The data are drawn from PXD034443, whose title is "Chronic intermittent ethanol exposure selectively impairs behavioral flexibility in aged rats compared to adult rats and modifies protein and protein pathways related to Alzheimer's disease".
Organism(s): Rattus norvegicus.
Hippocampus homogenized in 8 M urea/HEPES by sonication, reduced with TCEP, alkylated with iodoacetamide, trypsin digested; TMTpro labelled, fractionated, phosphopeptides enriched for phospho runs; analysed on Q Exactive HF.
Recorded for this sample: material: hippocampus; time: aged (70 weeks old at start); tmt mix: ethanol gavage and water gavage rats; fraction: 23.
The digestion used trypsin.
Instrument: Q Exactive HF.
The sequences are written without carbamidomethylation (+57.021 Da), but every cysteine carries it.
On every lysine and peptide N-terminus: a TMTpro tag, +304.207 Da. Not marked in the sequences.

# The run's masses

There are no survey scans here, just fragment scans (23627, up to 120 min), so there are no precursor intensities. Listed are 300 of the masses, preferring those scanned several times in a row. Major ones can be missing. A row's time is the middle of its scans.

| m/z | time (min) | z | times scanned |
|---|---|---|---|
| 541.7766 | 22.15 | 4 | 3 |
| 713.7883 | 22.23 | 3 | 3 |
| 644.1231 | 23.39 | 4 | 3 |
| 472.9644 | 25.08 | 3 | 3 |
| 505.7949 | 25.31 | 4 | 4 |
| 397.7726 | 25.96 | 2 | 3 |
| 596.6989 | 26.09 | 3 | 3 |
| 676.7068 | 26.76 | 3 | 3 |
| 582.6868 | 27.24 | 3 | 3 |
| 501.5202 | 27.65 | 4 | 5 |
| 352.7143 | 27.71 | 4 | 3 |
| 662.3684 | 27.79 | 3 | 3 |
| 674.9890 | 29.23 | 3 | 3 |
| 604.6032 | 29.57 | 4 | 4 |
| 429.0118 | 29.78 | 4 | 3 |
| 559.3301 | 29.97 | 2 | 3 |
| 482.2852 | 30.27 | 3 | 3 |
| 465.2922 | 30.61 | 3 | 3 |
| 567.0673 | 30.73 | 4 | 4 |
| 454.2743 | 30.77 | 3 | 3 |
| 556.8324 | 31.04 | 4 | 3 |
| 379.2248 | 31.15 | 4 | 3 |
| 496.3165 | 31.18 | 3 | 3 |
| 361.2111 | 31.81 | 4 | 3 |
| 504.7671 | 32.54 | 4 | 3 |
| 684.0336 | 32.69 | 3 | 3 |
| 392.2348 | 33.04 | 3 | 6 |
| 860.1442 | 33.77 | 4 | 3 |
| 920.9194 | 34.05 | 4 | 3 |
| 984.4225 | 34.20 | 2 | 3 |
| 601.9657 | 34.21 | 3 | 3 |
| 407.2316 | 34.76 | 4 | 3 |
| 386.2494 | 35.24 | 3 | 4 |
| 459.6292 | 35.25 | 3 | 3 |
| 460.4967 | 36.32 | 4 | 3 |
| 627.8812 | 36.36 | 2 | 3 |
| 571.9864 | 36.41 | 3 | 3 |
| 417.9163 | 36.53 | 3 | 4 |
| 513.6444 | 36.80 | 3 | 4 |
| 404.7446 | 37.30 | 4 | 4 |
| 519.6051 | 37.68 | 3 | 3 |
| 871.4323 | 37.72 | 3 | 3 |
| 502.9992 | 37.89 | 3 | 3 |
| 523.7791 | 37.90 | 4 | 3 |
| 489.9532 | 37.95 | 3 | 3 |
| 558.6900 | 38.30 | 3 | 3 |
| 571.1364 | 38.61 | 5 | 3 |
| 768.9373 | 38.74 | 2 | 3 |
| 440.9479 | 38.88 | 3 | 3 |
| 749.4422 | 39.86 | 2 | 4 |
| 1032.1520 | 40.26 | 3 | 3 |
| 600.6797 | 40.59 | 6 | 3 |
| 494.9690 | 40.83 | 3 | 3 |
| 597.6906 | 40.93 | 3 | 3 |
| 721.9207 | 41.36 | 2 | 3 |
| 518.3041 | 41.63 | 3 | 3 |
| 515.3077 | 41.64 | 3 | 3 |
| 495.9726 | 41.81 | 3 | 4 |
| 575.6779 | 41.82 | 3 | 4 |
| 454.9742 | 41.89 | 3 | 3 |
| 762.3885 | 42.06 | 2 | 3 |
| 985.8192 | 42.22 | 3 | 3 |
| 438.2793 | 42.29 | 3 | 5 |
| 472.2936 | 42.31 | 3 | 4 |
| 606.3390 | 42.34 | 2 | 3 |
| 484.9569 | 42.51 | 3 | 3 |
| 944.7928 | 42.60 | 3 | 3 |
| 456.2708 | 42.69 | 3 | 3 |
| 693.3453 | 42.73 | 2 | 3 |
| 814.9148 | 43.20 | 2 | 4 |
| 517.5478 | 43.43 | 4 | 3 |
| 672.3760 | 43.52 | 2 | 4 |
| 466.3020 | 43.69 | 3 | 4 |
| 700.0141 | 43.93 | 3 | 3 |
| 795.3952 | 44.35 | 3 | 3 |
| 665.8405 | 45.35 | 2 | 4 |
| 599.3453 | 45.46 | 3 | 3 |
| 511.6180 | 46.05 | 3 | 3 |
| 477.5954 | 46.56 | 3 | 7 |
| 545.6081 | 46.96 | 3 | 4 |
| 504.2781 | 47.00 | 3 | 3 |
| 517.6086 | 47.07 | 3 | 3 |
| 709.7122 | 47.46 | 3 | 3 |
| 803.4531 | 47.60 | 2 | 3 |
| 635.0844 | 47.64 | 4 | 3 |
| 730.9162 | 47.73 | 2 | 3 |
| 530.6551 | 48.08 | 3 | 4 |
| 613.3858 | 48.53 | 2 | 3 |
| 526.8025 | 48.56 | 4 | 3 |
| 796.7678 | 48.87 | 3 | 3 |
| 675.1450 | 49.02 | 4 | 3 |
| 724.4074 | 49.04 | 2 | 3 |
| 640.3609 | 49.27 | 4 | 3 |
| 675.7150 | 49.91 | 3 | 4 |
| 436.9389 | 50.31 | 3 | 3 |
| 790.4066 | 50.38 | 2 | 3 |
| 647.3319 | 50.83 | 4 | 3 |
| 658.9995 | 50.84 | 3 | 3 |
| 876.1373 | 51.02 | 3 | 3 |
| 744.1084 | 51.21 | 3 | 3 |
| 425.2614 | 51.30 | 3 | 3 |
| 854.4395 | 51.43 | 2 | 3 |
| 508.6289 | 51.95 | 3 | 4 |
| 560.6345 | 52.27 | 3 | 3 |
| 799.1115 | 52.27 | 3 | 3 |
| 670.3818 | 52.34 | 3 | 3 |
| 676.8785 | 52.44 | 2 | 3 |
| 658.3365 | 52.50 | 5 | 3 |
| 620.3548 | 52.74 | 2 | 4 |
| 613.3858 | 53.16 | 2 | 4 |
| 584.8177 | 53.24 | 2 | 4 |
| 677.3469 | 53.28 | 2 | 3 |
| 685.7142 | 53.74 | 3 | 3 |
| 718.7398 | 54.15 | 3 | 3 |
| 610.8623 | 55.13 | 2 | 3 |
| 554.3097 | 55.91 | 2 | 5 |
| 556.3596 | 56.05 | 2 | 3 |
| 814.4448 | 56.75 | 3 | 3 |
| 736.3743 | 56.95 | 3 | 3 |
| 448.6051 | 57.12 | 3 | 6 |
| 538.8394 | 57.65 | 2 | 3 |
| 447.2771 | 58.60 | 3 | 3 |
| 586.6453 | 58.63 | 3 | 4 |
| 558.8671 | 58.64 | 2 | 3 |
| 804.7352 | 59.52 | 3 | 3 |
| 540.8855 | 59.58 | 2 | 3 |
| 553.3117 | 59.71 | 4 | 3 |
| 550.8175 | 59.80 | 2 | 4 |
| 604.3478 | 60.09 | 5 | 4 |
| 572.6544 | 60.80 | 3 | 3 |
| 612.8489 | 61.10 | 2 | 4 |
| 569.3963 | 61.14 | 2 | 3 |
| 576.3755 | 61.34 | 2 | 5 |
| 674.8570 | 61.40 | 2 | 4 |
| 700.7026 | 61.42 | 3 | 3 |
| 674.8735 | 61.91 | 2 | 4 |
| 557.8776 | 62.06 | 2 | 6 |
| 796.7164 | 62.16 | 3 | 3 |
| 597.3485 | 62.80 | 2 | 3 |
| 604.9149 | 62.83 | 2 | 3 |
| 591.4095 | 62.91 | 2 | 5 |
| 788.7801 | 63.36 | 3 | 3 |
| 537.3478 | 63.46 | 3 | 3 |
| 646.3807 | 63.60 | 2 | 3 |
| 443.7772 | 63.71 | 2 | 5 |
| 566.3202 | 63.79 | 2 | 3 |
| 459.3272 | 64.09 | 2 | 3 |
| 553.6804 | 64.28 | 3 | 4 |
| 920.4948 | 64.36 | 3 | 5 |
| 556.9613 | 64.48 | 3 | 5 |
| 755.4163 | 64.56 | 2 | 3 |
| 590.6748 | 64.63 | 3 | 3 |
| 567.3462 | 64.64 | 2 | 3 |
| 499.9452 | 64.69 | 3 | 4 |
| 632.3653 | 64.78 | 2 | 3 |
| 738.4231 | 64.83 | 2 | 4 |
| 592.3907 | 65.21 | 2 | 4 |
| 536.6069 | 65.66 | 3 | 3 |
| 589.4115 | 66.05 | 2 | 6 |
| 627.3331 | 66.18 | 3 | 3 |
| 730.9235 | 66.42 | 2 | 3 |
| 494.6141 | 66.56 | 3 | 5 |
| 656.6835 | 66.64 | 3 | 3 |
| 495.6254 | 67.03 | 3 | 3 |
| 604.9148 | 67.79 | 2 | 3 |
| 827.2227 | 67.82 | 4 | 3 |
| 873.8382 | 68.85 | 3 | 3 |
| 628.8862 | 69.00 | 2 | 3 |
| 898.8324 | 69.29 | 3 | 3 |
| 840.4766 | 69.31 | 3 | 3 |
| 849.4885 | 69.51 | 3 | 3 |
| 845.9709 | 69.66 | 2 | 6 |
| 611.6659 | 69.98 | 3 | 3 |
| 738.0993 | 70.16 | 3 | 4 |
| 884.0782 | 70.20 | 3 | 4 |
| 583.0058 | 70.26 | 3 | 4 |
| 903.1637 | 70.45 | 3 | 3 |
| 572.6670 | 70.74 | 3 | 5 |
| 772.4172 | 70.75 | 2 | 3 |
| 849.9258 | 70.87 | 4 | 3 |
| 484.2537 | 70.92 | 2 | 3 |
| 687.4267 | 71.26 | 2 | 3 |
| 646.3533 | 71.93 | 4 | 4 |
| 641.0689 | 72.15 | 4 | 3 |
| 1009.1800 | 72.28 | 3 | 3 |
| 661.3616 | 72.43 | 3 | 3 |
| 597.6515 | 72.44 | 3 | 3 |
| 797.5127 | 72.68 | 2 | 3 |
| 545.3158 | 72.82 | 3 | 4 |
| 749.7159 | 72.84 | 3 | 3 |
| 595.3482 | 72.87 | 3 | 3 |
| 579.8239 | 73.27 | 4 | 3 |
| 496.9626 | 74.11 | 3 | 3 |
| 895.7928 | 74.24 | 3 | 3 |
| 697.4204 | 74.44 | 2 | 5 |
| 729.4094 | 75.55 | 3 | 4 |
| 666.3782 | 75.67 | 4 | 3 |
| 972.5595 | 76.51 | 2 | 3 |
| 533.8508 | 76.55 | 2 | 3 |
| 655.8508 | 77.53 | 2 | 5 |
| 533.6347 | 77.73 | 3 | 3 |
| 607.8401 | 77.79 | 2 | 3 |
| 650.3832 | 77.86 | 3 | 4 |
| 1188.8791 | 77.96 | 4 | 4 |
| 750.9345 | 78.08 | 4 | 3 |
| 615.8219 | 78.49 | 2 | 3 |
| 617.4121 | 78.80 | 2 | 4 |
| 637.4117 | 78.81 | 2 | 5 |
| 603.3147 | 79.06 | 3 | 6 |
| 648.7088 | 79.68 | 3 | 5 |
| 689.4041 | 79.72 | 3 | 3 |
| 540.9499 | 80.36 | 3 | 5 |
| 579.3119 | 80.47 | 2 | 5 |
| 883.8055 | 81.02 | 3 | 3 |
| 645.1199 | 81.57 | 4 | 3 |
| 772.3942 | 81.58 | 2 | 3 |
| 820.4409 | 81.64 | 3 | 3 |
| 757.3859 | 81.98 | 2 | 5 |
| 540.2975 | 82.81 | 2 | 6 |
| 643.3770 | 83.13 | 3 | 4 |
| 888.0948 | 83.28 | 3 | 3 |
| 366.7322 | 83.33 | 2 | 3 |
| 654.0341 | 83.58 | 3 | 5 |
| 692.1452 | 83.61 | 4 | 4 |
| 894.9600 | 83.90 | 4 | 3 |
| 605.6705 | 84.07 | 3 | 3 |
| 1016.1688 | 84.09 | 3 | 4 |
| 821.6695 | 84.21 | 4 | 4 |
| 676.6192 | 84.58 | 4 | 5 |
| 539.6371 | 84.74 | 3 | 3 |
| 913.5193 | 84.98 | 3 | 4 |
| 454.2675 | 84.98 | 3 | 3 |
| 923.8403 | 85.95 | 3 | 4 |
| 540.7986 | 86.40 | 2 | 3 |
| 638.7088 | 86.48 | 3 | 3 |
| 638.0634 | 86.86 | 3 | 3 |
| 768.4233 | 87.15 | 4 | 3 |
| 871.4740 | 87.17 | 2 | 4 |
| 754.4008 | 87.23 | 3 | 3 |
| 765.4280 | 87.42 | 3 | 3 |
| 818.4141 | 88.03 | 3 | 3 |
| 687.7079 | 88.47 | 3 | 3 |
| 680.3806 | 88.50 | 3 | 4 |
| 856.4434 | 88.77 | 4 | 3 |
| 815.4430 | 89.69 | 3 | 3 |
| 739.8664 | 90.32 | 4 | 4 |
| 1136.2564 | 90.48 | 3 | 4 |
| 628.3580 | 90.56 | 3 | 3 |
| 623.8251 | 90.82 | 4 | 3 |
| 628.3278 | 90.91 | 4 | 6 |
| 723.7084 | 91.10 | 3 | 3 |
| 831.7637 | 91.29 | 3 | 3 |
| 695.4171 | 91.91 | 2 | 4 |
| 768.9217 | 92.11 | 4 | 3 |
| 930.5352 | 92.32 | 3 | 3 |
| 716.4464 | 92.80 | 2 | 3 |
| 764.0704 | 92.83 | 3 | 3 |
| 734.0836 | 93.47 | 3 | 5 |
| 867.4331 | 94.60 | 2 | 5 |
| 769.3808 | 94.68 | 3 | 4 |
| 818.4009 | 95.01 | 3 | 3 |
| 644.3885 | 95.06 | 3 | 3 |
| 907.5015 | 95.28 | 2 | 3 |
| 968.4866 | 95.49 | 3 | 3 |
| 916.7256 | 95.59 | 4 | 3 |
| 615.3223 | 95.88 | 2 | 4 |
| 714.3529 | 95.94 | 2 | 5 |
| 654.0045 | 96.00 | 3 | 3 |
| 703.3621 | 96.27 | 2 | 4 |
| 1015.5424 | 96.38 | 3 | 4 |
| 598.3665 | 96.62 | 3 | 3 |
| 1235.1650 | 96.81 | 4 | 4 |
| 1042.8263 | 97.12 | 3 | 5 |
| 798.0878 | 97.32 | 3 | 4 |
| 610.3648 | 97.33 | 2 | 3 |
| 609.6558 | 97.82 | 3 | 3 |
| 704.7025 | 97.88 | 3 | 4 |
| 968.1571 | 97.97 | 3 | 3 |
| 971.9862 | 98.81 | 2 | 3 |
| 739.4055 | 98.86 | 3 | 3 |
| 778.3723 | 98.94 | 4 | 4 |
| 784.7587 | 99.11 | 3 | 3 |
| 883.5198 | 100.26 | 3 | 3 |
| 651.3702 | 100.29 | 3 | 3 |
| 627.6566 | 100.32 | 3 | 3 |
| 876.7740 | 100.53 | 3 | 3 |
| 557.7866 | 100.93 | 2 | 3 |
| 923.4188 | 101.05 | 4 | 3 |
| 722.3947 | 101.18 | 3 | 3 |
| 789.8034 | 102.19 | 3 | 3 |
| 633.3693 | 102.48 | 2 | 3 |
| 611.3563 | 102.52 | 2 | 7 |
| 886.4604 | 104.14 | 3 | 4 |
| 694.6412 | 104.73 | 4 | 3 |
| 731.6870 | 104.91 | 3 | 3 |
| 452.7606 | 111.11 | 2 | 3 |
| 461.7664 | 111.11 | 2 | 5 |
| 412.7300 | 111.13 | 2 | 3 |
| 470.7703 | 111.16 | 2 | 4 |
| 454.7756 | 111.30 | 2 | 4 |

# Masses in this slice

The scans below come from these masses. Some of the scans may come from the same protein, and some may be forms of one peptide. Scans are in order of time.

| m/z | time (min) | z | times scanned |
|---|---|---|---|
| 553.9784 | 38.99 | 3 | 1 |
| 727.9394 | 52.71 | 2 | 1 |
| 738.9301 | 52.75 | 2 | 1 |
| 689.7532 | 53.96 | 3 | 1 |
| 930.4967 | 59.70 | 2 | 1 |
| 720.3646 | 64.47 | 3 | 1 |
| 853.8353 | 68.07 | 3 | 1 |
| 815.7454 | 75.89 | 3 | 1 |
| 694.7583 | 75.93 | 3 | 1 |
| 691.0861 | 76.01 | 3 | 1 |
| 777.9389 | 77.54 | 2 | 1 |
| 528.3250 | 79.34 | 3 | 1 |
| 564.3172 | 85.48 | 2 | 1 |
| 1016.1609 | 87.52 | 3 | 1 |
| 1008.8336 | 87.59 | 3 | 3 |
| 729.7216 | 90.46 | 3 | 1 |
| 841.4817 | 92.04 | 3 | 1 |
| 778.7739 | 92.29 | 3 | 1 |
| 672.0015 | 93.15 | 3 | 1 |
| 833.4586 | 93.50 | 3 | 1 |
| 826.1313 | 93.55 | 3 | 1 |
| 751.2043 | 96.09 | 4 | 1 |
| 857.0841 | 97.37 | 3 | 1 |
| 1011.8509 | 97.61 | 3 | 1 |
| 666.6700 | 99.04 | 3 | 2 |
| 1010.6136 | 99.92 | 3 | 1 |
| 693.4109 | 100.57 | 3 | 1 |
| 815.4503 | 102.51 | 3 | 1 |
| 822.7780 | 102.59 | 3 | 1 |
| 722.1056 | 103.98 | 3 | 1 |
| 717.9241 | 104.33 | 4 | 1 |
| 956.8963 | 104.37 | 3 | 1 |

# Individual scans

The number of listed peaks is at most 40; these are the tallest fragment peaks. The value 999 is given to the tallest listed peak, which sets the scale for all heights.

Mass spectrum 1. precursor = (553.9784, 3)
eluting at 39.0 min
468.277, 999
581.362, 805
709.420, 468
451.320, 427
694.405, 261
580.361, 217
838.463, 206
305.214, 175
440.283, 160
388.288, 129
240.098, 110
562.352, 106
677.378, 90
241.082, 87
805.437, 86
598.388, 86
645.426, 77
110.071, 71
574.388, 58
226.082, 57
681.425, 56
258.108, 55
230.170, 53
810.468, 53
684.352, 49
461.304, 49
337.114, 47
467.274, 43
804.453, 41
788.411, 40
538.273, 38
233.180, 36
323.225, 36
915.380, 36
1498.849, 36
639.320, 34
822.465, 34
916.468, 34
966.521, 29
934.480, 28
Possible identities:
#1 YIQEQNEK | confident
From: Golgin subfamily A member 7 (Golga7, Q6AYQ1)
Matched peaks:
QE-H2O internal	240.098
QE internal	258.108
whole tag	305.214
a1	440.283
y1	451.320
b1	468.277
y2-H2O	562.352
y2	580.361
b2	581.362
y3-NH3	677.378
a3	681.425
y3	694.405
b3	709.420
y4-H2O	804.453
y4-NH3	805.437
a4	810.468
y4	822.465
b4	838.463
y5-NH3	934.480
b5	966.521

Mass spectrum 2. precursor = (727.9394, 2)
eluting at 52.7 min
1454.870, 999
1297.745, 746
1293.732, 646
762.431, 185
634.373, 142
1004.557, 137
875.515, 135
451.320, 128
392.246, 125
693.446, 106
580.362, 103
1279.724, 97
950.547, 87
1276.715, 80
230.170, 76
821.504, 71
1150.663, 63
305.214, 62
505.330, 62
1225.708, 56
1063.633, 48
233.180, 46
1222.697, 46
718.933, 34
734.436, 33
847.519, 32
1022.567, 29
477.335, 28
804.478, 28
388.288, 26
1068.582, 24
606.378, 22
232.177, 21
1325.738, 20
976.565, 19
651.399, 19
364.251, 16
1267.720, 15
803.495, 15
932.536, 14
Possible identities:
#1 SIEQLEK | confident
From: Glycerol-3-phosphate dehydrogenase [NAD(+)], cytoplasmic (Gpd1, O35077)
Matched peaks:
whole tag	305.214
a1	364.251
b1	392.246
y1	451.320
a2	477.335
b2	505.330
y2	580.362
a3	606.378
b3	634.373
y3	693.446
prec-H2O 2+	718.933
a4	734.436
b4	762.431
y4-H2O	803.495
y4-NH3	804.478
y4	821.504
a5	847.519
b5	875.515
y5-H2O	932.536
y5	950.547
a6	976.565
b6	1004.557
y6	1063.633
prec	1454.870

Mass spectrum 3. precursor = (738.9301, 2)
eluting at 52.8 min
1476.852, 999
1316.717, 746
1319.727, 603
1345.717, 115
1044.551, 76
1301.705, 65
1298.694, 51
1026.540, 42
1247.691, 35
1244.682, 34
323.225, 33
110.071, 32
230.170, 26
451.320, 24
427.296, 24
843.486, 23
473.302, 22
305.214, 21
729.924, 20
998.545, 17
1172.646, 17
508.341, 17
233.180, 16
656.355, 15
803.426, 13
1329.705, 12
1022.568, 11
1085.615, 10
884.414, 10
Possible identities:
#1 SIEQLEK + a sodium ion in place of a proton (+21.982 Da) (site open) | possible
From: Glycerol-3-phosphate dehydrogenase [NAD(+)], cytoplasmic (Gpd1, O35077), if the peptide is right
Matched peaks:
whole tag	305.214
y1	451.320
prec-H2O 2+	729.924
y4	843.486
a6	998.545
b6	1026.540
y6	1085.615
prec	1476.852

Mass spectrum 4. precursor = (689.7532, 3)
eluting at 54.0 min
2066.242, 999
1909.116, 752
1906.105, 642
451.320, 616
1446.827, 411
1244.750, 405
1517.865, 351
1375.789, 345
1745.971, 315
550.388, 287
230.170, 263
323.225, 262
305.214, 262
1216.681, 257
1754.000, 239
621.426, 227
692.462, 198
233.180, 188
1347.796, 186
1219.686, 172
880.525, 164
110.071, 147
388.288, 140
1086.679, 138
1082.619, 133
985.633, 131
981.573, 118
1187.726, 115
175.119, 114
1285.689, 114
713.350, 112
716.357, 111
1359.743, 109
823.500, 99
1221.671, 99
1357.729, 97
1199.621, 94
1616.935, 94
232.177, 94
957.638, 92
Possible identities:
#1 KTFTTGMAAVK | confident
From: Myosin XVIIIa (Myo18a, A0A0G2JY08)
Matched peaks:
whole tag	305.214
y1	451.320
y2	550.388
y3	621.426
y4	692.462
y5	823.500
y6	880.525
a3	957.638
y7	981.573
b3	985.633
y8	1082.619
b4	1086.679
b5	1187.726
b6	1244.750
a7	1347.796
b7	1375.789
b8	1446.827
b9	1517.865
b10	1616.935

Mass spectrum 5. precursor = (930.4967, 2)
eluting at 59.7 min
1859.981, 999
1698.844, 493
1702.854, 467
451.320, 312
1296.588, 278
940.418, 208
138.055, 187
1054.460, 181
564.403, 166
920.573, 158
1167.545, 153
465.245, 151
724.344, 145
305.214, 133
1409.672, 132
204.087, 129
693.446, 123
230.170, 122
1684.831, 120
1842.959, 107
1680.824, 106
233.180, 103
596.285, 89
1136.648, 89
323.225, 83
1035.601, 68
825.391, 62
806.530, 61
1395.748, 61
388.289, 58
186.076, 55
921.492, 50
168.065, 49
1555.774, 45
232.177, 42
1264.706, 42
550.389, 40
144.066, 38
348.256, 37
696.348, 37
Possible identities:
#1 CMQTDNLELK | confident
From: AP-2 complex subunit beta (Ap2b1, P62944) (or a close relative)
Matched peaks:
whole tag	305.214
y1	451.320
b1	465.245
y2	564.403
b2	596.285
y3	693.446
a3	696.348
b3	724.344
y4	806.530
b4	825.391
y5	920.573
prec-H2O 2+	921.492
b5	940.418
y6	1035.601
b6	1054.460
y7	1136.648
b7	1167.545
y8	1264.706
b8	1296.588
y9	1395.748
b9	1409.672
prec	1859.981

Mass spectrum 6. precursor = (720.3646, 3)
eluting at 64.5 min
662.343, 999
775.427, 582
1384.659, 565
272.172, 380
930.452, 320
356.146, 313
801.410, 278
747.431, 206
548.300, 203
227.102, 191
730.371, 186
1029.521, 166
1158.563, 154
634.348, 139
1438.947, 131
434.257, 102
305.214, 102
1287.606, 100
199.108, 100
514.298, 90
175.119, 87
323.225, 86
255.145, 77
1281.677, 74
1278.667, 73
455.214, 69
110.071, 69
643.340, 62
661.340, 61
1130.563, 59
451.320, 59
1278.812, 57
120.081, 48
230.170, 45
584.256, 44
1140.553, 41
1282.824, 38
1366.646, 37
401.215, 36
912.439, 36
Possible identities:
#1 ENNIPEEVEASELEPR | confident
From: mRNA (2'-O-methyladenosine-N(6)-)-methyltransferase (Pcif1, A6JXC6)
Matched peaks:
y1	175.119
PE-CO internal	199.108
PE internal	227.102
y2-NH3	255.145
y2	272.172
whole tag	305.214
PEE internal	356.146
y3	401.215
b1	434.257
PEEV internal	455.214
y4	514.298
b2	548.300
PEEVE internal	584.256
a3	634.348
y5	643.340
b3	662.343
y6	730.371
a4	747.431
b4	775.427
y7	801.410
y8-H2O	912.439
y8	930.452
y9	1029.521
b7	1130.563
y10-H2O	1140.553
y10	1158.563
y11	1287.606
y12-H2O	1366.646
y12	1384.659

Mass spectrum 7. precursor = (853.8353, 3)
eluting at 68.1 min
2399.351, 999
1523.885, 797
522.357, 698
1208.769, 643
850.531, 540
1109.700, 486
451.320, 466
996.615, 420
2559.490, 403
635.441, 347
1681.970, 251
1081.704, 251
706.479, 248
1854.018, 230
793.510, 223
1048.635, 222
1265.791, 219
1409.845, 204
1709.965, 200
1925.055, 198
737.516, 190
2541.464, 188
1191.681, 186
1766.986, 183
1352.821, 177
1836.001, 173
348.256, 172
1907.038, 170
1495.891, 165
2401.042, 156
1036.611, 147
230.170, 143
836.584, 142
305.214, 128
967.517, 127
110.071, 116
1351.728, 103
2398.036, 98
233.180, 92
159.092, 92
Possible identities:
#1 KVCIVGSGNWGSAIAK | confident
From: Glycerol-3-phosphate dehydrogenase [NAD(+)], cytoplasmic (Gpd1, O35077)
Matched peaks:
immonium W	159.092
whole tag	305.214
y1	451.320
y2	522.357
y3	635.441
y4	706.479
b1	737.516
y5	793.510
b2	836.584
y6	850.531
b3	996.615
y7	1036.611
a4	1081.704
b4	1109.700
b5	1208.769
b6	1265.791
y11	1351.728
b7	1352.821
b8	1409.845
a9	1495.891
b9	1523.885
a10	1681.970
b10	1709.965
b11	1766.986
b12-H2O	1836.001
b12	1854.018
b13-H2O	1907.038
b13	1925.055
prec	2559.490

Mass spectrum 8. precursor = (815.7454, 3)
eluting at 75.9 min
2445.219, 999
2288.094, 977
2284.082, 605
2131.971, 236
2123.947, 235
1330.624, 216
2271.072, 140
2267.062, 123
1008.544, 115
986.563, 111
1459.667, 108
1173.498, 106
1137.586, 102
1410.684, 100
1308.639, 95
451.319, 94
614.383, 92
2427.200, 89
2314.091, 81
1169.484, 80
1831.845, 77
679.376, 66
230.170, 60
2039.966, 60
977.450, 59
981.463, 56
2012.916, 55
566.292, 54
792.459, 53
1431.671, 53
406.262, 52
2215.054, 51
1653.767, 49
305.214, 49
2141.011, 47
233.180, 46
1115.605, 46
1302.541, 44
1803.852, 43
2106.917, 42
Possible identities:
#1 TCLLNETGDEPFQYK + a sodium ion in place of a proton (+21.982 Da) (site open) | probable
From: Glutamine synthetase (Glul, P09606)
Matched peaks:
whole tag	305.214
b1	406.262
y1	451.319
b2	566.292
y2	614.383
b3	679.376
b4	792.459
y5	986.563
y6	1115.605
b9	1330.624
y9	1410.684
a10	1431.671
b10	1459.667
y11	1653.767
a13	1803.852
b13	1831.845
y14	2039.966
prec	2445.219

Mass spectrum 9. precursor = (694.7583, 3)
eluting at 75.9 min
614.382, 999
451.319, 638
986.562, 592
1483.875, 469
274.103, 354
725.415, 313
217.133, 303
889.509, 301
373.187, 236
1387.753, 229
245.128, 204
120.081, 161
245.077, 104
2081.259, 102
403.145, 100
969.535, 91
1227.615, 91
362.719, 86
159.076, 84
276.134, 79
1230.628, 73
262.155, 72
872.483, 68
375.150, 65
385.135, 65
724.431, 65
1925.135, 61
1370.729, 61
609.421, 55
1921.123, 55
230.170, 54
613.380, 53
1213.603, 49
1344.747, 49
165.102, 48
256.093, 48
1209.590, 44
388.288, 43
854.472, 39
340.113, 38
Possible identities:
#1 KLVFCEVFK | unlikely
From: Glutamine synthetase (Glul, P09606), if the peptide is right
Matched peaks:
immonium F	120.081
y1	451.319

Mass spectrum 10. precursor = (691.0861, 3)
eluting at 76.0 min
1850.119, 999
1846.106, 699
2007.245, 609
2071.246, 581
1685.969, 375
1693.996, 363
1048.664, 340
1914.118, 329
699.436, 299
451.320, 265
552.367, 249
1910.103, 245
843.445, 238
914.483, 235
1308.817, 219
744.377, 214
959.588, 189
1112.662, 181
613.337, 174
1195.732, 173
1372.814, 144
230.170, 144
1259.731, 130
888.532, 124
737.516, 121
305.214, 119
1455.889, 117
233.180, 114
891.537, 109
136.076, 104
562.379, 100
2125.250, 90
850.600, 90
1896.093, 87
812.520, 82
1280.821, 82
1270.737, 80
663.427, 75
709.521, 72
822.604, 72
Possible identities:
#1 KLM[Oxidation]DFLFTK | confident
From: Sodium-driven chloride bicarbonate exchanger (Slc4a10, Q80ZA5)
Matched peaks:
whole tag	305.214
y1	451.320
y2	552.367
y3	699.436
a1	709.521
b1	737.516
y4	812.520
a2	822.604
b2	850.600
y5	959.588
b4-CH4SO	1048.664
b4	1112.662
b5-CH4SO	1195.732
b5	1259.731
y8-CH4SO	1270.737
b6-CH4SO	1308.817
b6	1372.814
b7-CH4SO	1455.889
prec	2071.246

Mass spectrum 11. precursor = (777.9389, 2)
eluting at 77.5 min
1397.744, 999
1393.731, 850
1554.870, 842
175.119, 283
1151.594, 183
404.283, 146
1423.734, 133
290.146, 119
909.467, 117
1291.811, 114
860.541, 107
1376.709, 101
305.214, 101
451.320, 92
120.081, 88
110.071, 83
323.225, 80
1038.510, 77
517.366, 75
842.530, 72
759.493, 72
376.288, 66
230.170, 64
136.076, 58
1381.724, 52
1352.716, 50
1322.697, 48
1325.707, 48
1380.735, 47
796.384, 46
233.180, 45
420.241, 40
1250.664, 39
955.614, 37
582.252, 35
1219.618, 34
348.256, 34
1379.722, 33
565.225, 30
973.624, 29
Possible identities:
#1 VIEITIYEDR | confident
From: Golgin subfamily A member 7 (Golga7, Q6AYQ1)
Matched peaks:
immonium Y	136.076
y1	175.119
y2	290.146
whole tag	305.214
a1	376.288
b1	404.283
b2	517.366
y4-NH3	565.225
y4	582.252
b4	759.493
y6	796.384
b5-H2O	842.530
b5	860.541
y7	909.467
b6-H2O	955.614
b6	973.624
y8	1038.510
y9	1151.594
prec	1554.870

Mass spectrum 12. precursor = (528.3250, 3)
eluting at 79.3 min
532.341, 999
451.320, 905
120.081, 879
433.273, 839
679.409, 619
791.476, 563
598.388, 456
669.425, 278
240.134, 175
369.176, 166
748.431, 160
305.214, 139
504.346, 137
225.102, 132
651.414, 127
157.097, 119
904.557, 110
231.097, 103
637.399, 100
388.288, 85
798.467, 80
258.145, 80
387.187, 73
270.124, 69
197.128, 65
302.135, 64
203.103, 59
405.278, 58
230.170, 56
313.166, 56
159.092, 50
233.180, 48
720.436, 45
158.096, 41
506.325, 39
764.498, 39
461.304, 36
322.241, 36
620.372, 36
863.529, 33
Possible identities:
#1 QVFLAT[Dehydrated]WK | probable
From: AP-2 complex subunit beta (Ap2b1, P62944)
Matched peaks:
immonium F	120.081
immonium W	159.092
T[Dehydrated]W internal	270.124
whole tag	305.214
a1	405.278
b1	433.273
y1	451.320
a2	504.346
b2	532.341
y2-NH3	620.372
y2	637.399
a3	651.414
b3	679.409
y3	720.436
y4	791.476
b5	863.529
y5	904.557

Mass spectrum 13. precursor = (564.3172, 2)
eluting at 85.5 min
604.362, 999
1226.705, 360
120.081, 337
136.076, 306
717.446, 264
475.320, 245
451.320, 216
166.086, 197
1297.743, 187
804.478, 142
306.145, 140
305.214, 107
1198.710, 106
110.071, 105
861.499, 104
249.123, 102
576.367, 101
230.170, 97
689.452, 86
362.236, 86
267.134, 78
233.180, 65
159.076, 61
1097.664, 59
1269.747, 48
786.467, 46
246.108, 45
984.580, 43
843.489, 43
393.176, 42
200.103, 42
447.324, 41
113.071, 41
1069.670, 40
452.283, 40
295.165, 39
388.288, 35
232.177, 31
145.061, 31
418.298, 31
Possible identities:
#1 GLEISGTF | confident
From: AP-2 complex subunit beta (Ap2b1, P62944) (or a close relative)
Matched peaks:
immonium F	120.081
SG internal	145.061
GT internal	159.076
y1	166.086
SGT internal	246.108
y2-H2O	249.123
y2	267.134
whole tag	305.214
y3-H2O	306.145
b1	362.236
y4-H2O	393.176
a2	447.324
b2	475.320
a3	576.367
b3	604.362
a4	689.452
b4	717.446
b5-H2O	786.467
b5	804.478
b6-H2O	843.489
b6	861.499

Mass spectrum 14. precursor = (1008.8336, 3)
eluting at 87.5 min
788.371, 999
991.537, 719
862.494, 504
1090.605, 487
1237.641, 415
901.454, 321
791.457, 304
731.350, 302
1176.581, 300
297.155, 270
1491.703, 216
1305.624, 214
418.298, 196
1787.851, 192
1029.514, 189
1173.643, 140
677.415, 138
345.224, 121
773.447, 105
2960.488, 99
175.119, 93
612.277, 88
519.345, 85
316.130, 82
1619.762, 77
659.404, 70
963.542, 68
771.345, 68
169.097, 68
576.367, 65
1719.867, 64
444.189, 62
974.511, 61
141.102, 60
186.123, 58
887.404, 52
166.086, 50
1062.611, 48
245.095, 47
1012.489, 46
Possible identities:
#1 ITGTNAEVM[Oxidation]PAQWEFQIGPCEGIR | confident
From: Glutamine synthetase (Glul, P09606)
Matched peaks:
PA-CO internal	141.102
PA internal	169.097
y1	175.119
M[Oxidation]P internal	245.095
PAQ internal	297.155
WE internal	316.130
y3	345.224
b1	418.298
QWE internal	444.189
b2	519.345
b3	576.367
PAQWE internal	612.277
b4-H2O	659.404
b4	677.415
y6	731.350
y7-NH3	771.345
b5-H2O	773.447
y7	788.371
b5	791.457
b6	862.494
y8	901.454
a7	963.542
b7-NH3	974.511
b7	991.537
y9-NH3	1012.489
y9	1029.514
a8	1062.611
b8	1090.605
b9-CH4SO	1173.643
y10	1176.581
b9	1237.641
y11	1305.624
y12	1491.703
y13	1619.762
b13	1719.867
y15	1787.851

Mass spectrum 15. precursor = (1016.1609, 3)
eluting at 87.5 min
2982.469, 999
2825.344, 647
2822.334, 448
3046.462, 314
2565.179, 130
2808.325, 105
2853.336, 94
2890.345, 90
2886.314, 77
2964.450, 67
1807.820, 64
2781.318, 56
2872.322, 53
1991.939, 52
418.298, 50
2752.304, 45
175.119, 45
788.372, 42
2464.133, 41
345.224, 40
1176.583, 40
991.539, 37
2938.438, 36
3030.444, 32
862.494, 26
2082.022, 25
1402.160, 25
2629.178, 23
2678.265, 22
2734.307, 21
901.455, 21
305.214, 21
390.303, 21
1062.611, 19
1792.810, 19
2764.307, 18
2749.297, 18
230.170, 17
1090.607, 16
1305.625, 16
Possible identities: no peptide assigned

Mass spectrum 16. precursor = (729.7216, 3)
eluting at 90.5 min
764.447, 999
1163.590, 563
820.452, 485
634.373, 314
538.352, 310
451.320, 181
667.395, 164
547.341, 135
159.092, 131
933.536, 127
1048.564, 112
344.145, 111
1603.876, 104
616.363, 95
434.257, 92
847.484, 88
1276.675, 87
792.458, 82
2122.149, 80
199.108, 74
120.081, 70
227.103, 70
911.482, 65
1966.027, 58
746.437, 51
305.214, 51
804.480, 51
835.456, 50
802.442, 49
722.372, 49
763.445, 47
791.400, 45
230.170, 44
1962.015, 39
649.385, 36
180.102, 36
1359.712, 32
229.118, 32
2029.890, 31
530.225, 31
Possible identities:
#1 ELSWLDDLM[Oxidation]PESK | confident
From: Sodium-driven chloride bicarbonate exchanger (Slc4a10, Q80ZA5) (or a close relative)
Matched peaks:
immonium W	159.092
PE-CO internal	199.108
PE internal	227.103
LD internal	229.118
whole tag	305.214
LDD internal	344.145
b1	434.257
y1	451.320
WLDD internal	530.225
y2	538.352
b2	547.341
b3-H2O	616.363
b3	634.373
y3-H2O	649.385
y3	667.395
y4-H2O	746.437
y4	764.447
a4	792.458
b4-H2O	802.442
b4	820.452
y5-CH4SO	847.484
y5	911.482
b5	933.536
b6	1048.564
b7	1163.590
b8	1276.675
b9-CH4SO	1359.712

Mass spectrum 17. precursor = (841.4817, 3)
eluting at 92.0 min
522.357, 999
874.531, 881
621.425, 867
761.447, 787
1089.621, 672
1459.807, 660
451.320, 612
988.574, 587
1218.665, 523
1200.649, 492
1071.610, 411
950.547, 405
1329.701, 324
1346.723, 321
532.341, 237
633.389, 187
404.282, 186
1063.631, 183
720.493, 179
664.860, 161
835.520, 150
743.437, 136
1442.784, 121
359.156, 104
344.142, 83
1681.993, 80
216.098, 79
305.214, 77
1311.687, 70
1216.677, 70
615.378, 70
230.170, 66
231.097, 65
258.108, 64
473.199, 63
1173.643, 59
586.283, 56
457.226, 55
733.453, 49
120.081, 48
Possible identities:
#1 VQTQLNTEQLIDDVVAK | confident
From: UAP56-interacting factor (Fyttd1, Q7TQ84)
Matched peaks:
NT internal	216.098
TE internal	231.097
EQ internal	258.108
whole tag	305.214
TEQ internal	359.156
b1	404.282
y1	451.320
LIDD internal	457.226
NTEQ internal	473.199
y2	522.357
b2	532.341
b3-H2O	615.378
y3	621.425
b3	633.389
y4	720.493
a4	733.453
b4-H2O	743.437
b4	761.447
y5	835.520
b5	874.531
y6	950.547
b6	988.574
y7	1063.631
b7-H2O	1071.610
b7	1089.621
b8-H2O	1200.649
b8	1218.665
b9-NH3	1329.701
b9	1346.723
b10-NH3	1442.784
b10	1459.807

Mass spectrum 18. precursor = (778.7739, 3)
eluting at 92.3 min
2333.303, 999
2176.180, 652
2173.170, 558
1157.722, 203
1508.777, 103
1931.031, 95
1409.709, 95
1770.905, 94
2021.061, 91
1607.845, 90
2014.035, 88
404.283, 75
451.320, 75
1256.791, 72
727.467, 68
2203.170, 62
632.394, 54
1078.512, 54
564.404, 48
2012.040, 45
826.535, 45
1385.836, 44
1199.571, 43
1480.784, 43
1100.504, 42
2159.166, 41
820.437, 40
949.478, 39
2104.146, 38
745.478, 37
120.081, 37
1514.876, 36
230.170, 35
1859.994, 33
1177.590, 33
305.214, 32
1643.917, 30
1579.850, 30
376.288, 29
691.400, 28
Possible identities: no peptide assigned

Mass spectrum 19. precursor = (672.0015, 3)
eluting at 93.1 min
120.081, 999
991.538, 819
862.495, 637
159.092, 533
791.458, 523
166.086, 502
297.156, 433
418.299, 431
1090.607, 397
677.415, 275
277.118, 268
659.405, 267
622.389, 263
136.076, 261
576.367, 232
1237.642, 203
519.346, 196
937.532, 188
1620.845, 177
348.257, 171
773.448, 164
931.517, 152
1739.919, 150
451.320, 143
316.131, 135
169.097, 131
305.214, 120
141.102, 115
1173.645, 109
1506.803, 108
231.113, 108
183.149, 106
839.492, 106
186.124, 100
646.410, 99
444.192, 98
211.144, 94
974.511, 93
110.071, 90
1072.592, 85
Against scan 14, the neutral mass is about 1010.50 Da lighter. Recurring here: scan 14's b2, b3, b4, b5, b6, b7, b8 and b9. Moved by the same mass: that scan's y10 to 166.086 (y1 here).
Possible identities:
#1 ITGTNAEVM[Oxidation]PAQWEF | probable
From: Glutamine synthetase (Glul, P09606)
Matched peaks:
immonium F	120.081
PA-CO internal	141.102
immonium W	159.092
y1	166.086
PA internal	169.097
y2-H2O	277.118
PAQ internal	297.156
whole tag	305.214
WE internal	316.131
b1	418.299
M[Oxidation]PAQ internal	444.192
b2	519.346
b3	576.367
b4-H2O	659.405
b4	677.415
b5-H2O	773.448
b5	791.458
b6	862.495
b7-NH3	974.511
b7	991.538
b8-H2O	1072.592
b8	1090.607
b9-CH4SO	1173.645
b9	1237.642

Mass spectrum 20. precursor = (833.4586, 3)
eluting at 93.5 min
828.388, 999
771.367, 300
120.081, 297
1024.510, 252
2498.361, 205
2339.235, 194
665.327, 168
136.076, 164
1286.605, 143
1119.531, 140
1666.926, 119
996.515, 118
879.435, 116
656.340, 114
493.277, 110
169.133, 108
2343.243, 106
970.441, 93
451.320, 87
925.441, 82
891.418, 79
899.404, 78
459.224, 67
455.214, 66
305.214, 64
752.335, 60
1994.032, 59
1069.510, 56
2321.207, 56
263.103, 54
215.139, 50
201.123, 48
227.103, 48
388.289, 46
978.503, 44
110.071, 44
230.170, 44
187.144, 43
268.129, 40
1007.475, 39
Possible identities:
#1 VTPNPDLLDLVQTADEK, carrying a sodium ion in place of a proton (+21.982 Da) at an undetermined site | possible
#2 VPPATRSDTVATMMREK | unlikely
More than one peptide fits the precursor and some of the fragments.
From: Synaptopodin (Synpo, Q9Z327), if the peptide is right
Matched peaks for the first candidate:
whole tag	305.214
y1	451.320
y6-NH3	978.503
y15	1994.032
prec	2498.361

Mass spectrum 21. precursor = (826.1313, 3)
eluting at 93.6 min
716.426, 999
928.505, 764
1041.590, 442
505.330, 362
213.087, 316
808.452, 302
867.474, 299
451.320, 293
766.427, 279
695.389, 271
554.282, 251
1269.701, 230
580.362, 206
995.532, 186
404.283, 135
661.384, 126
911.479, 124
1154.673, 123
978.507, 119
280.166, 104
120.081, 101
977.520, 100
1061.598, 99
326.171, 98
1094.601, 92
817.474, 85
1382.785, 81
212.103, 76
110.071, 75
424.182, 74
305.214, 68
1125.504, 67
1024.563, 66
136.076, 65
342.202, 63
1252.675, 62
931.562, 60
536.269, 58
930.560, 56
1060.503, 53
Possible identities:
#1 VTPNPDLLDLVQTADEK | confident
From: Synaptopodin (Synpo, Q9Z327)
Matched peaks:
PN internal	212.103
PD internal	213.087
whole tag	305.214
PDL internal	326.171
DLL internal	342.202
b1	404.283
PNPD internal	424.182
y1	451.320
b2	505.330
PDLLD internal	554.282
y2	580.362
y3	695.389
b4	716.426
y4	766.427
y5	867.474
b6-NH3	911.479
b6	928.505
y6-H2O	977.520
y6-NH3	978.507
y6	995.532
b7-NH3	1024.563
b7	1041.590
y7	1094.601
b8	1154.673
b9-NH3	1252.675
b9	1269.701
b10	1382.785

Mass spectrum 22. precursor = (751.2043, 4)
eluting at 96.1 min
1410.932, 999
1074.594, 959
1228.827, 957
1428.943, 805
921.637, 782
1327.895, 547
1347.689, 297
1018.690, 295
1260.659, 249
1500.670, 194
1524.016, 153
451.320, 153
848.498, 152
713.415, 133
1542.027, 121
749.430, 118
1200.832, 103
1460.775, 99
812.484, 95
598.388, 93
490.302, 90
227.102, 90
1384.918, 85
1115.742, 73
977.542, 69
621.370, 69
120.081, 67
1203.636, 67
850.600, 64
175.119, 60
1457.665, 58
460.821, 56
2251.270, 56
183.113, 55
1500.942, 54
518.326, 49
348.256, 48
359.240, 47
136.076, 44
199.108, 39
Possible identities:
#1 KLAPPLVTLLSGEPEVQYVALR | confident
From: AP-2 complex subunit beta (Ap2b1, P62944)
Matched peaks:
immonium Y	136.076
y1	175.119
EP-CO internal	199.108
EP internal	227.102
y3	359.240
y5	621.370
y6	749.430
y7	848.498
b2	850.600
b3	921.637
y8	977.542
b4	1018.690
y9	1074.594
b5	1115.742
a6	1200.832
y10	1203.636
b6	1228.827
y11	1260.659
b7	1327.895
y12	1347.689
b8-H2O	1410.932
b8	1428.943
y13	1460.775
b9-H2O	1524.016
b9	1542.027

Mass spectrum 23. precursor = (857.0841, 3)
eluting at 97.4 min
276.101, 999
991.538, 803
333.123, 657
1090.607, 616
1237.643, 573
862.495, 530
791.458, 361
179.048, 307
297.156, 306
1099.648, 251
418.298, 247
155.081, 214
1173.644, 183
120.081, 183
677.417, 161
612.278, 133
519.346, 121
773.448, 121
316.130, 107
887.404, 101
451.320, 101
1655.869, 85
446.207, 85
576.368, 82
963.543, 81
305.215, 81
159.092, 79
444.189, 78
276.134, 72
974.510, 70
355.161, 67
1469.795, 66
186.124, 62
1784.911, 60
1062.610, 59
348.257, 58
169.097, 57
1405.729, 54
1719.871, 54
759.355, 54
Relative to scan 14, the neutral mass is about 455.25 Da lighter. Shared peaks include scan 14's b3, b4, b5, b6, b7, b8, b9 and b13. Shifted by that mass: that scan's y6 to 276.101 (y2 here), y7 to 333.123 (y3 here), y8 to 446.207 (y4 here).
Possible identities:
#1 ITGTNAEVM[Oxidation]PAQWEFQIGPC | confident
From: Glutamine synthetase (Glul, P09606)
Matched peaks:
immonium F	120.081
GP internal	155.081
immonium W	159.092
PA internal	169.097
y1	179.048
y2	276.101
FQ internal	276.134
PAQ internal	297.156
whole tag	305.215
WE internal	316.130
y3	333.123
b1	418.298
QWE internal	444.189
y4	446.207
b2	519.346
b3	576.368
PAQWE internal	612.278
b4	677.417
b5-H2O	773.448
b5	791.458
b6	862.495
a7	963.543
b7-NH3	974.510
b7	991.538
a8	1062.610
b8	1090.607
b9-CH4SO	1173.644
b9	1237.643
b11	1405.729
b12-CH4SO	1469.795
b13-CH4SO	1655.869
b13	1719.871
b14-CH4SO	1784.911

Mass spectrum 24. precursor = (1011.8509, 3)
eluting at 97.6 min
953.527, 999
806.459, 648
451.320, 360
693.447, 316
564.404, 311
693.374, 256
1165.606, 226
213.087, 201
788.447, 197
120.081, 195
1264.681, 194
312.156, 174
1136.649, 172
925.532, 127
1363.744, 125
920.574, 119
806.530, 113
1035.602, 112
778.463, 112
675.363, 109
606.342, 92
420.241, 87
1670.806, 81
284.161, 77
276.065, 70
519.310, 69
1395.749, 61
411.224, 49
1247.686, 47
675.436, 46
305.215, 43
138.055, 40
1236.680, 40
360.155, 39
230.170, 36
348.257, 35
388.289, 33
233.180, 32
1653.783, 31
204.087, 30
Compared with scan 5, this peptide measures about 1173.55 Da heavier. The peaks in common include scan 5's y1, y2, y3, y4, y5, y6, y7 and y9.
Possible identities:
#1 DVSSLFPDVVN[Deamidated]CMQTDNLELK | probable
From: AP-2 complex subunit beta (Ap2b1, P62944)
Matched peaks:
immonium F	120.081
PD internal	213.087
N[Deamidated]C internal	276.065
whole tag	305.215
PDV internal	312.156
FPD internal	360.155
PDVV internal	411.224
b1	420.241
y1	451.320
b2	519.310
y2	564.404
b3	606.342
b4-H2O	675.363
y3-H2O	675.436
b4	693.374
y3	693.447
a5	778.463
b5-H2O	788.447
b5	806.459
y4	806.530
y5	920.574
a6	925.532
b6	953.527
y6	1035.602
y7	1136.649
b8	1165.606
a9	1236.680
y8-NH3	1247.686
b9	1264.681
b10	1363.744
y9	1395.749
y11-NH3	1653.783
y11	1670.806

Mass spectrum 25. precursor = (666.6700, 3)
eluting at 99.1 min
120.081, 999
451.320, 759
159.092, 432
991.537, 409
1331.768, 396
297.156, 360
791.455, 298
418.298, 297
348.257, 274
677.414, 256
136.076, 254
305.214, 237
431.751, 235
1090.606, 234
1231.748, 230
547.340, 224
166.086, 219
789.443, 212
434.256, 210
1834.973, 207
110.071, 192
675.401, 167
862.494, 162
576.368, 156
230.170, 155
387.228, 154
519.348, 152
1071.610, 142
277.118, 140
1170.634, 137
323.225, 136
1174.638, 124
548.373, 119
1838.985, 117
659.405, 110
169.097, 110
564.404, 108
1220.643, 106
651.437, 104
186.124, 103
Relative to scan 19, this peptide measures about 15.99 Da lighter. Shared peaks include that scan's b2, b3, b4, b5, b6, b7, b8 and y1.
Possible identities:
#1 ITGTNAEVMPAQWEF | confident
From: Glutamine synthetase (Glul, P09606)
Matched peaks:
immonium F	120.081
immonium W	159.092
y1	166.086
PA internal	169.097
y2-H2O	277.118
PAQ internal	297.156
whole tag	305.214
b1	418.298
b2	519.348
a3	548.373
b3	576.368
b4-H2O	659.405
b4	677.414
b5	791.455
b6	862.494
b7	991.537
b8	1090.606

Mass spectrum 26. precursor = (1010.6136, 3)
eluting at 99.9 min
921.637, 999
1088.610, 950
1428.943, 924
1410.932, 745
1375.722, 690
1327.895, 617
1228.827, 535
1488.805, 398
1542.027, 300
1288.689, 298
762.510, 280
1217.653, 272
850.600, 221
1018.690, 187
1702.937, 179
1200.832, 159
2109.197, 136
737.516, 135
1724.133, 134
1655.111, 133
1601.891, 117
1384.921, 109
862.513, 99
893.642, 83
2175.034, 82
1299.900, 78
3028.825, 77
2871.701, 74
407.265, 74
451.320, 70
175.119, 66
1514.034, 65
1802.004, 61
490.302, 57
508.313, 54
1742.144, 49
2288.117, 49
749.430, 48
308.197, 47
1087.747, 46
Possible identities:
#1 KLAPPLVTLLSAEPELQYVALR | confident
From: a variant or close relative of AP-2 complex subunit beta (Ap2b1, P62944)
Matched peaks:
y1	175.119
PPL internal	308.197
PPLV internal	407.265
PPLVT internal	508.313
b1	737.516
y6	749.430
b9-H2O 2+	762.510
b2	850.600
y7	862.513
a3	893.642
b3	921.637
b4	1018.690
y9	1088.610
a6	1200.832
y10	1217.653
b6	1228.827
y11	1288.689
a7	1299.900
b7	1327.895
y12	1375.722
b8-H2O	1410.932
b8	1428.943
y13	1488.805
a9	1514.034
b9	1542.027
y14	1601.891
b10	1655.111
y15	1702.937
b11-H2O	1724.133
b11	1742.144
y16	1802.004
y19	2109.197

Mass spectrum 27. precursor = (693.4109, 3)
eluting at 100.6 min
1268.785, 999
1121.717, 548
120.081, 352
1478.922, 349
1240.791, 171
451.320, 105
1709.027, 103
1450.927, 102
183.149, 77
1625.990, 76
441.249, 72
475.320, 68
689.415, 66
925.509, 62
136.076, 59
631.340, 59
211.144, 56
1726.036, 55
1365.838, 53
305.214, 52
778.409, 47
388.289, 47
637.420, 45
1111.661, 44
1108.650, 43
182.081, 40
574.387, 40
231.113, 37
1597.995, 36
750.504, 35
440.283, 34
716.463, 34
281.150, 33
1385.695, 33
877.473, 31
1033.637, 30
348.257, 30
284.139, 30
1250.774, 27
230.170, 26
Possible identities:
#1 GLVDKFPLFTAVY | confident
From: Glycerol-3-phosphate dehydrogenase [NAD(+)], cytoplasmic (Gpd1, O35077)
Matched peaks:
immonium F	120.081
immonium Y	136.076
y1	182.081
PL-CO internal	183.149
PL internal	211.144
y2	281.150
whole tag	305.214
b2	475.320
b3	574.387
b4	689.415
b5	1121.717
a6	1240.791
b6-H2O	1250.774
b6	1268.785
b7	1365.838
a8	1450.927
b8	1478.922
a9	1597.995
b9	1625.990
b10-H2O	1709.027

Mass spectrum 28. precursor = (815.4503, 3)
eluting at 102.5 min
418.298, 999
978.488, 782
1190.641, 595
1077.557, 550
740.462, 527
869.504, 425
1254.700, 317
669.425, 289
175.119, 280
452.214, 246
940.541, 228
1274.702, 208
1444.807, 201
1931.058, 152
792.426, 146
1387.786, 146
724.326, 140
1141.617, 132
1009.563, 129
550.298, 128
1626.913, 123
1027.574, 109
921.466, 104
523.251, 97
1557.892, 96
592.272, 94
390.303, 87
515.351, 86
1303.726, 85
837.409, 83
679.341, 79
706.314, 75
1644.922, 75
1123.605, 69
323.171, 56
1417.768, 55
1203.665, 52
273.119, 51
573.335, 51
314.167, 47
Possible identities:
#1 IPPGAEASNILVGELEFLDR | confident
From: Sodium-driven chloride bicarbonate exchanger (Slc4a10, Q80ZA5)
Matched peaks:
y1	175.119
y2-NH3	273.119
PPGA internal	323.171
a1	390.303
b1	418.298
PPGAE internal	452.214
b2	515.351
PPGAEA internal	523.251
y4	550.298
b4	669.425
y5	679.341
b5	740.462
y6	792.426
b6	869.504
y7	921.466
b7	940.541
y8	978.488
b8-H2O	1009.563
b8	1027.574
y9	1077.557
b9-H2O	1123.605
b9	1141.617
y10	1190.641
b10	1254.700
y11	1303.726
y12	1417.768

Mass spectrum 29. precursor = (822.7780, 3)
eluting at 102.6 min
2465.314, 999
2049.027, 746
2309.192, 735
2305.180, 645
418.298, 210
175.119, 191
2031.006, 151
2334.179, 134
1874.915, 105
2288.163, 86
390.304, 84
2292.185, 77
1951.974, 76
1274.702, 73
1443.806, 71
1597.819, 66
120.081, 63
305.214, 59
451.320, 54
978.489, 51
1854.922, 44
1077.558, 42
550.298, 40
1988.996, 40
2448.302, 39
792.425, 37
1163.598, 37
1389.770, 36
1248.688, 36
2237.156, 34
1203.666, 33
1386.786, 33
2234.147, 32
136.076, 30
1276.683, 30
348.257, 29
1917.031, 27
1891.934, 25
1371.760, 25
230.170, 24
Compared with scan 28, this peptide measures about 21.98 Da heavier. Recurring here: that scan's b1, y1, y4, y6, y8 and y9. Moved by the same mass: scan 28's b9 to 1163.598, b10 to 1276.683.
Possible identities:
#1 IPPGAEASNILVGELEFLDR, carrying a sodium ion in place of a proton (+21.982 Da) at an undetermined site | probable
From: Sodium-driven chloride bicarbonate exchanger (Slc4a10, Q80ZA5)
Matched peaks:
immonium F	120.081
y1	175.119
whole tag	305.214
a1	390.304
b1	418.298
y4	550.298
y6	792.425
y8	978.489
y9	1077.558
b9	1163.598
a10	1248.688
b10	1276.683
b11-H2O	1371.760
b11	1389.770
y17	1854.922
b16	1917.031
y18	1951.974
y19-H2O	2031.006
y19	2049.027

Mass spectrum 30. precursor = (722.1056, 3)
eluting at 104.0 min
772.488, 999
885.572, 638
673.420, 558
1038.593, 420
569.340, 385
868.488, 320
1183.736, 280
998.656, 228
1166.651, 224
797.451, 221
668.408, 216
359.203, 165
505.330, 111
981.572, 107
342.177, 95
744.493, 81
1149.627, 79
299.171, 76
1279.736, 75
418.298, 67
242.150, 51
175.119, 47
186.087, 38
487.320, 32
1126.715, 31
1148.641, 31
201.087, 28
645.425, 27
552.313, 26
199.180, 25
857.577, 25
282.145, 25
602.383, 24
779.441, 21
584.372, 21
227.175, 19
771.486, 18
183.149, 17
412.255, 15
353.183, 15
Possible identities:
#1 LSPAVLLQGLAEVPIPSR | confident
From: Sodium-driven chloride bicarbonate exchanger (Slc4a10, Q80ZA5)
Matched peaks:
y1	175.119
QG internal	186.087
LL-CO internal	199.180
AE internal	201.087
LL internal	227.175
LQ internal	242.150
LQG internal	299.171
y3-NH3	342.177
y3	359.203
LLQG internal	412.255
b1	418.298
b2-H2O	487.320
b2	505.330
y5-NH3	552.313
y5	569.340
b3-H2O	584.372
b3	602.383
a4	645.425
y6	668.408
b4	673.420
a5	744.493
b5	772.488
y7-H2O	779.441
y7	797.451
a6	857.577
y8	868.488
b6	885.572
y9	981.572
b7	998.656
y10	1038.593
b8	1126.715
y11-H2O	1148.641
y11-NH3	1149.627
y11	1166.651
b9	1183.736
y12	1279.736

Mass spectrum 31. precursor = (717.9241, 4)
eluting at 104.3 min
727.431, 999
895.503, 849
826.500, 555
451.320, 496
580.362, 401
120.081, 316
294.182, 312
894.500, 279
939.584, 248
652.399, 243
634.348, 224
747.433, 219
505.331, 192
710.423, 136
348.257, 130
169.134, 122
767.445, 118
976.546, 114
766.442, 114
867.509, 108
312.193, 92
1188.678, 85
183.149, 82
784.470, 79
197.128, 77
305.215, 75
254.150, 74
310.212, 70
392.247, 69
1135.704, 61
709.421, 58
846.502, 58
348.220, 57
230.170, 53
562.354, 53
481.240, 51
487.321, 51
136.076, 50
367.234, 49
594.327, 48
Possible identities:
#1 SLFGGQPLTILGSTGPVLVFEK | confident
From: Sodium-driven chloride bicarbonate exchanger (Slc4a10, Q80ZA5)
Matched peaks:
immonium F	120.081
PV-CO internal	169.134
PV internal	197.128
GPV internal	254.150
PLT-H2O internal	294.182
whole tag	305.215
PVL internal	310.212
PLT internal	312.193
GPVL internal	367.234
b1	392.247
y1	451.320
b2-H2O	487.321
b2	505.331
y2-H2O	562.354
y2	580.362
b3	652.399
b4	709.421
y3	727.431
b5	766.442
y12-NH3 2+	767.445
y4	826.500
b6	894.500
y5	939.584
y7	1135.704

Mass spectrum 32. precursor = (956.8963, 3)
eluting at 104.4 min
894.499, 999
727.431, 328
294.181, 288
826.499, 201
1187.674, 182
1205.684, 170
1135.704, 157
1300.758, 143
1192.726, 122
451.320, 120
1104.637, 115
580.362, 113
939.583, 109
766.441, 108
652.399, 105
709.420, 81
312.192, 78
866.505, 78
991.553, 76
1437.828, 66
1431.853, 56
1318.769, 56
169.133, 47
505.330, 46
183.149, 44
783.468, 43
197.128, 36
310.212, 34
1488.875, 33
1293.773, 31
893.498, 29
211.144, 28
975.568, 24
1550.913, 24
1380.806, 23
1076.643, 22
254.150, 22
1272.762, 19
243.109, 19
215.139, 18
The same neutral mass as scan 31, at another charge and at about the same time. The peaks in common include scan 31's b5, b6, y1, y2, y3, y4, y5 and y7.
Possible identities:
#1 SLFGGQPLTILGSTGPVLVFEK | confident
From: Sodium-driven chloride bicarbonate exchanger (Slc4a10, Q80ZA5)
Matched peaks:
PV-CO internal	169.133
PL-CO internal	183.149
PV internal	197.128
PL internal	211.144
LT internal	215.139
GGQ internal	243.109
GPV internal	254.150
PLT-H2O internal	294.181
PVL internal	310.212
PLT internal	312.192
y1	451.320
b2	505.330
y2	580.362
b3	652.399
b4	709.420
y3	727.431
b5	766.441
y4	826.499
a6	866.505
b6	894.499
y5	939.583
b7	991.553
a8	1076.643
b8	1104.637
y7	1135.704
b9-H2O	1187.674
y8	1192.726
b9	1205.684
y9	1293.773
b10-H2O	1300.758
b10	1318.769
y10	1380.806
b11	1431.853
y11	1437.828
b12	1488.875
y12	1550.913

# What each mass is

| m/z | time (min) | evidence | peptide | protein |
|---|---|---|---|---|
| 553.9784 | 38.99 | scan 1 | YIQEQNEK | Golga7 |
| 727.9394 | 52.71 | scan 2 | SIEQLEK | Gpd1 |
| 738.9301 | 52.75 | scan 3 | SIEQLEK, carrying a sodium ion in place of a proton (+21.982 Da) at an undetermined site (only a guess) | Gpd1, if the peptide is right |
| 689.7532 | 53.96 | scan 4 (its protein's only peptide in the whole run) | KTFTTGMAAVK | Myo18a (rests on one peptide) |
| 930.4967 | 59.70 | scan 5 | CMQTDNLELK | Ap2b1 (or a close relative) |
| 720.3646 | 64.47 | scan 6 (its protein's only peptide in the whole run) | ENNIPEEVEASELEPR | Pcif1 (rests on one peptide) |
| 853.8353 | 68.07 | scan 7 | KVCIVGSGNWGSAIAK | Gpd1 |
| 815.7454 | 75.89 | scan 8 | TCLLNETGDEPFQYK + a sodium ion in place of a proton (+21.982 Da) (site open) | Glul |
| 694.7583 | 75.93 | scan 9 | KLVFCEVFK (only a guess) | Glul, if the peptide is right |
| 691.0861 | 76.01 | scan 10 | KLM[Oxidation]DFLFTK | Slc4a10 |
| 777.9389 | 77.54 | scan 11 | VIEITIYEDR | Golga7 |
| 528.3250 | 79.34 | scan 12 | QVFLAT[Dehydrated]WK | Ap2b1 |
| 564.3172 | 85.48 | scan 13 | GLEISGTF | Ap2b1 (or a close relative) |
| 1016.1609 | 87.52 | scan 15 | unknown | - |
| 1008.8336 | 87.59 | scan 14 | ITGTNAEVM[Oxidation]PAQWEFQIGPCEGIR | Glul |
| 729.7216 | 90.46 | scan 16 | ELSWLDDLM[Oxidation]PESK | Slc4a10 (or a close relative) |
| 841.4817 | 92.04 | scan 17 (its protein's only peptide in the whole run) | VQTQLNTEQLIDDVVAK | Fyttd1 (rests on one peptide) |
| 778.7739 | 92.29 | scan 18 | unknown | - |
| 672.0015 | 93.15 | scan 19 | ITGTNAEVM[Oxidation]PAQWEF | Glul |
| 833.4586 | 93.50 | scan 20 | VTPNPDLLDLVQTADEK plus a sodium ion in place of a proton (+21.982 Da), site not determined (only a guess) | Synpo, if the peptide is right |
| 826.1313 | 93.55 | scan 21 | VTPNPDLLDLVQTADEK | Synpo |
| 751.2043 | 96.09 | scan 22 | KLAPPLVTLLSGEPEVQYVALR | Ap2b1 |
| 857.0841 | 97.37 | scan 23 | ITGTNAEVM[Oxidation]PAQWEFQIGPC | Glul |
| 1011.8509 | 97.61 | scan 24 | DVSSLFPDVVN[Deamidated]CMQTDNLELK | Ap2b1 |
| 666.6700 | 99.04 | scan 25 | ITGTNAEVMPAQWEF | Glul |
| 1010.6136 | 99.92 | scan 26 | KLAPPLVTLLSAEPELQYVALR | a variant or close relative of Ap2b1 |
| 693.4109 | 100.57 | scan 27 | GLVDKFPLFTAVY | Gpd1 |
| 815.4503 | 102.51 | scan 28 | IPPGAEASNILVGELEFLDR | Slc4a10 |
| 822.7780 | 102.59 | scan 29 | IPPGAEASNILVGELEFLDR plus a sodium ion in place of a proton (+21.982 Da), site not determined | Slc4a10 |
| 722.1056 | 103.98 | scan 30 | LSPAVLLQGLAEVPIPSR | Slc4a10 |
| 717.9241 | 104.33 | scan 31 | SLFGGQPLTILGSTGPVLVFEK | Slc4a10 |
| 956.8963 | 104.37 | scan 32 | SLFGGQPLTILGSTGPVLVFEK | Slc4a10 |

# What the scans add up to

- Scans 1 and 11: 2 peptides of Golgin subfamily A member 7 (Golga7, Q6AYQ1). These scans cover residues 96-103 and 122-131 of its 137 residues.
- Scans 2, 7 and 27: 3 peptides of Glycerol-3-phosphate dehydrogenase [NAD(+)], cytoplasmic (Gpd1, O35077). These scans cover residues 5-20, 283-289 and 314-326 of its 349 residues. Scan 3 may belong here too.
- Scans 5, 12, 13, 22, 24 and 26: 6 peptides of AP-2 complex subunit beta (Ap2b1, P62944) or of its close relatives.
- Scans 8, 14, 19, 23 and 25: 4 peptides of Glutamine synthetase (Glul, P09606). These scans cover residues 190-213 and 358-372 of its 373 residues. Scan 9 may belong here too.
- Scans 10, 16, 28, 29, 30, 31 and 32: 5 peptides of Sodium-driven chloride bicarbonate exchanger (Slc4a10, Q80ZA5). These scans cover residues 324-343, 351-368, 555-576, 1020-1028 and 1030-1042 of its 1117 residues. 1 of the peptides could also come from a close relative.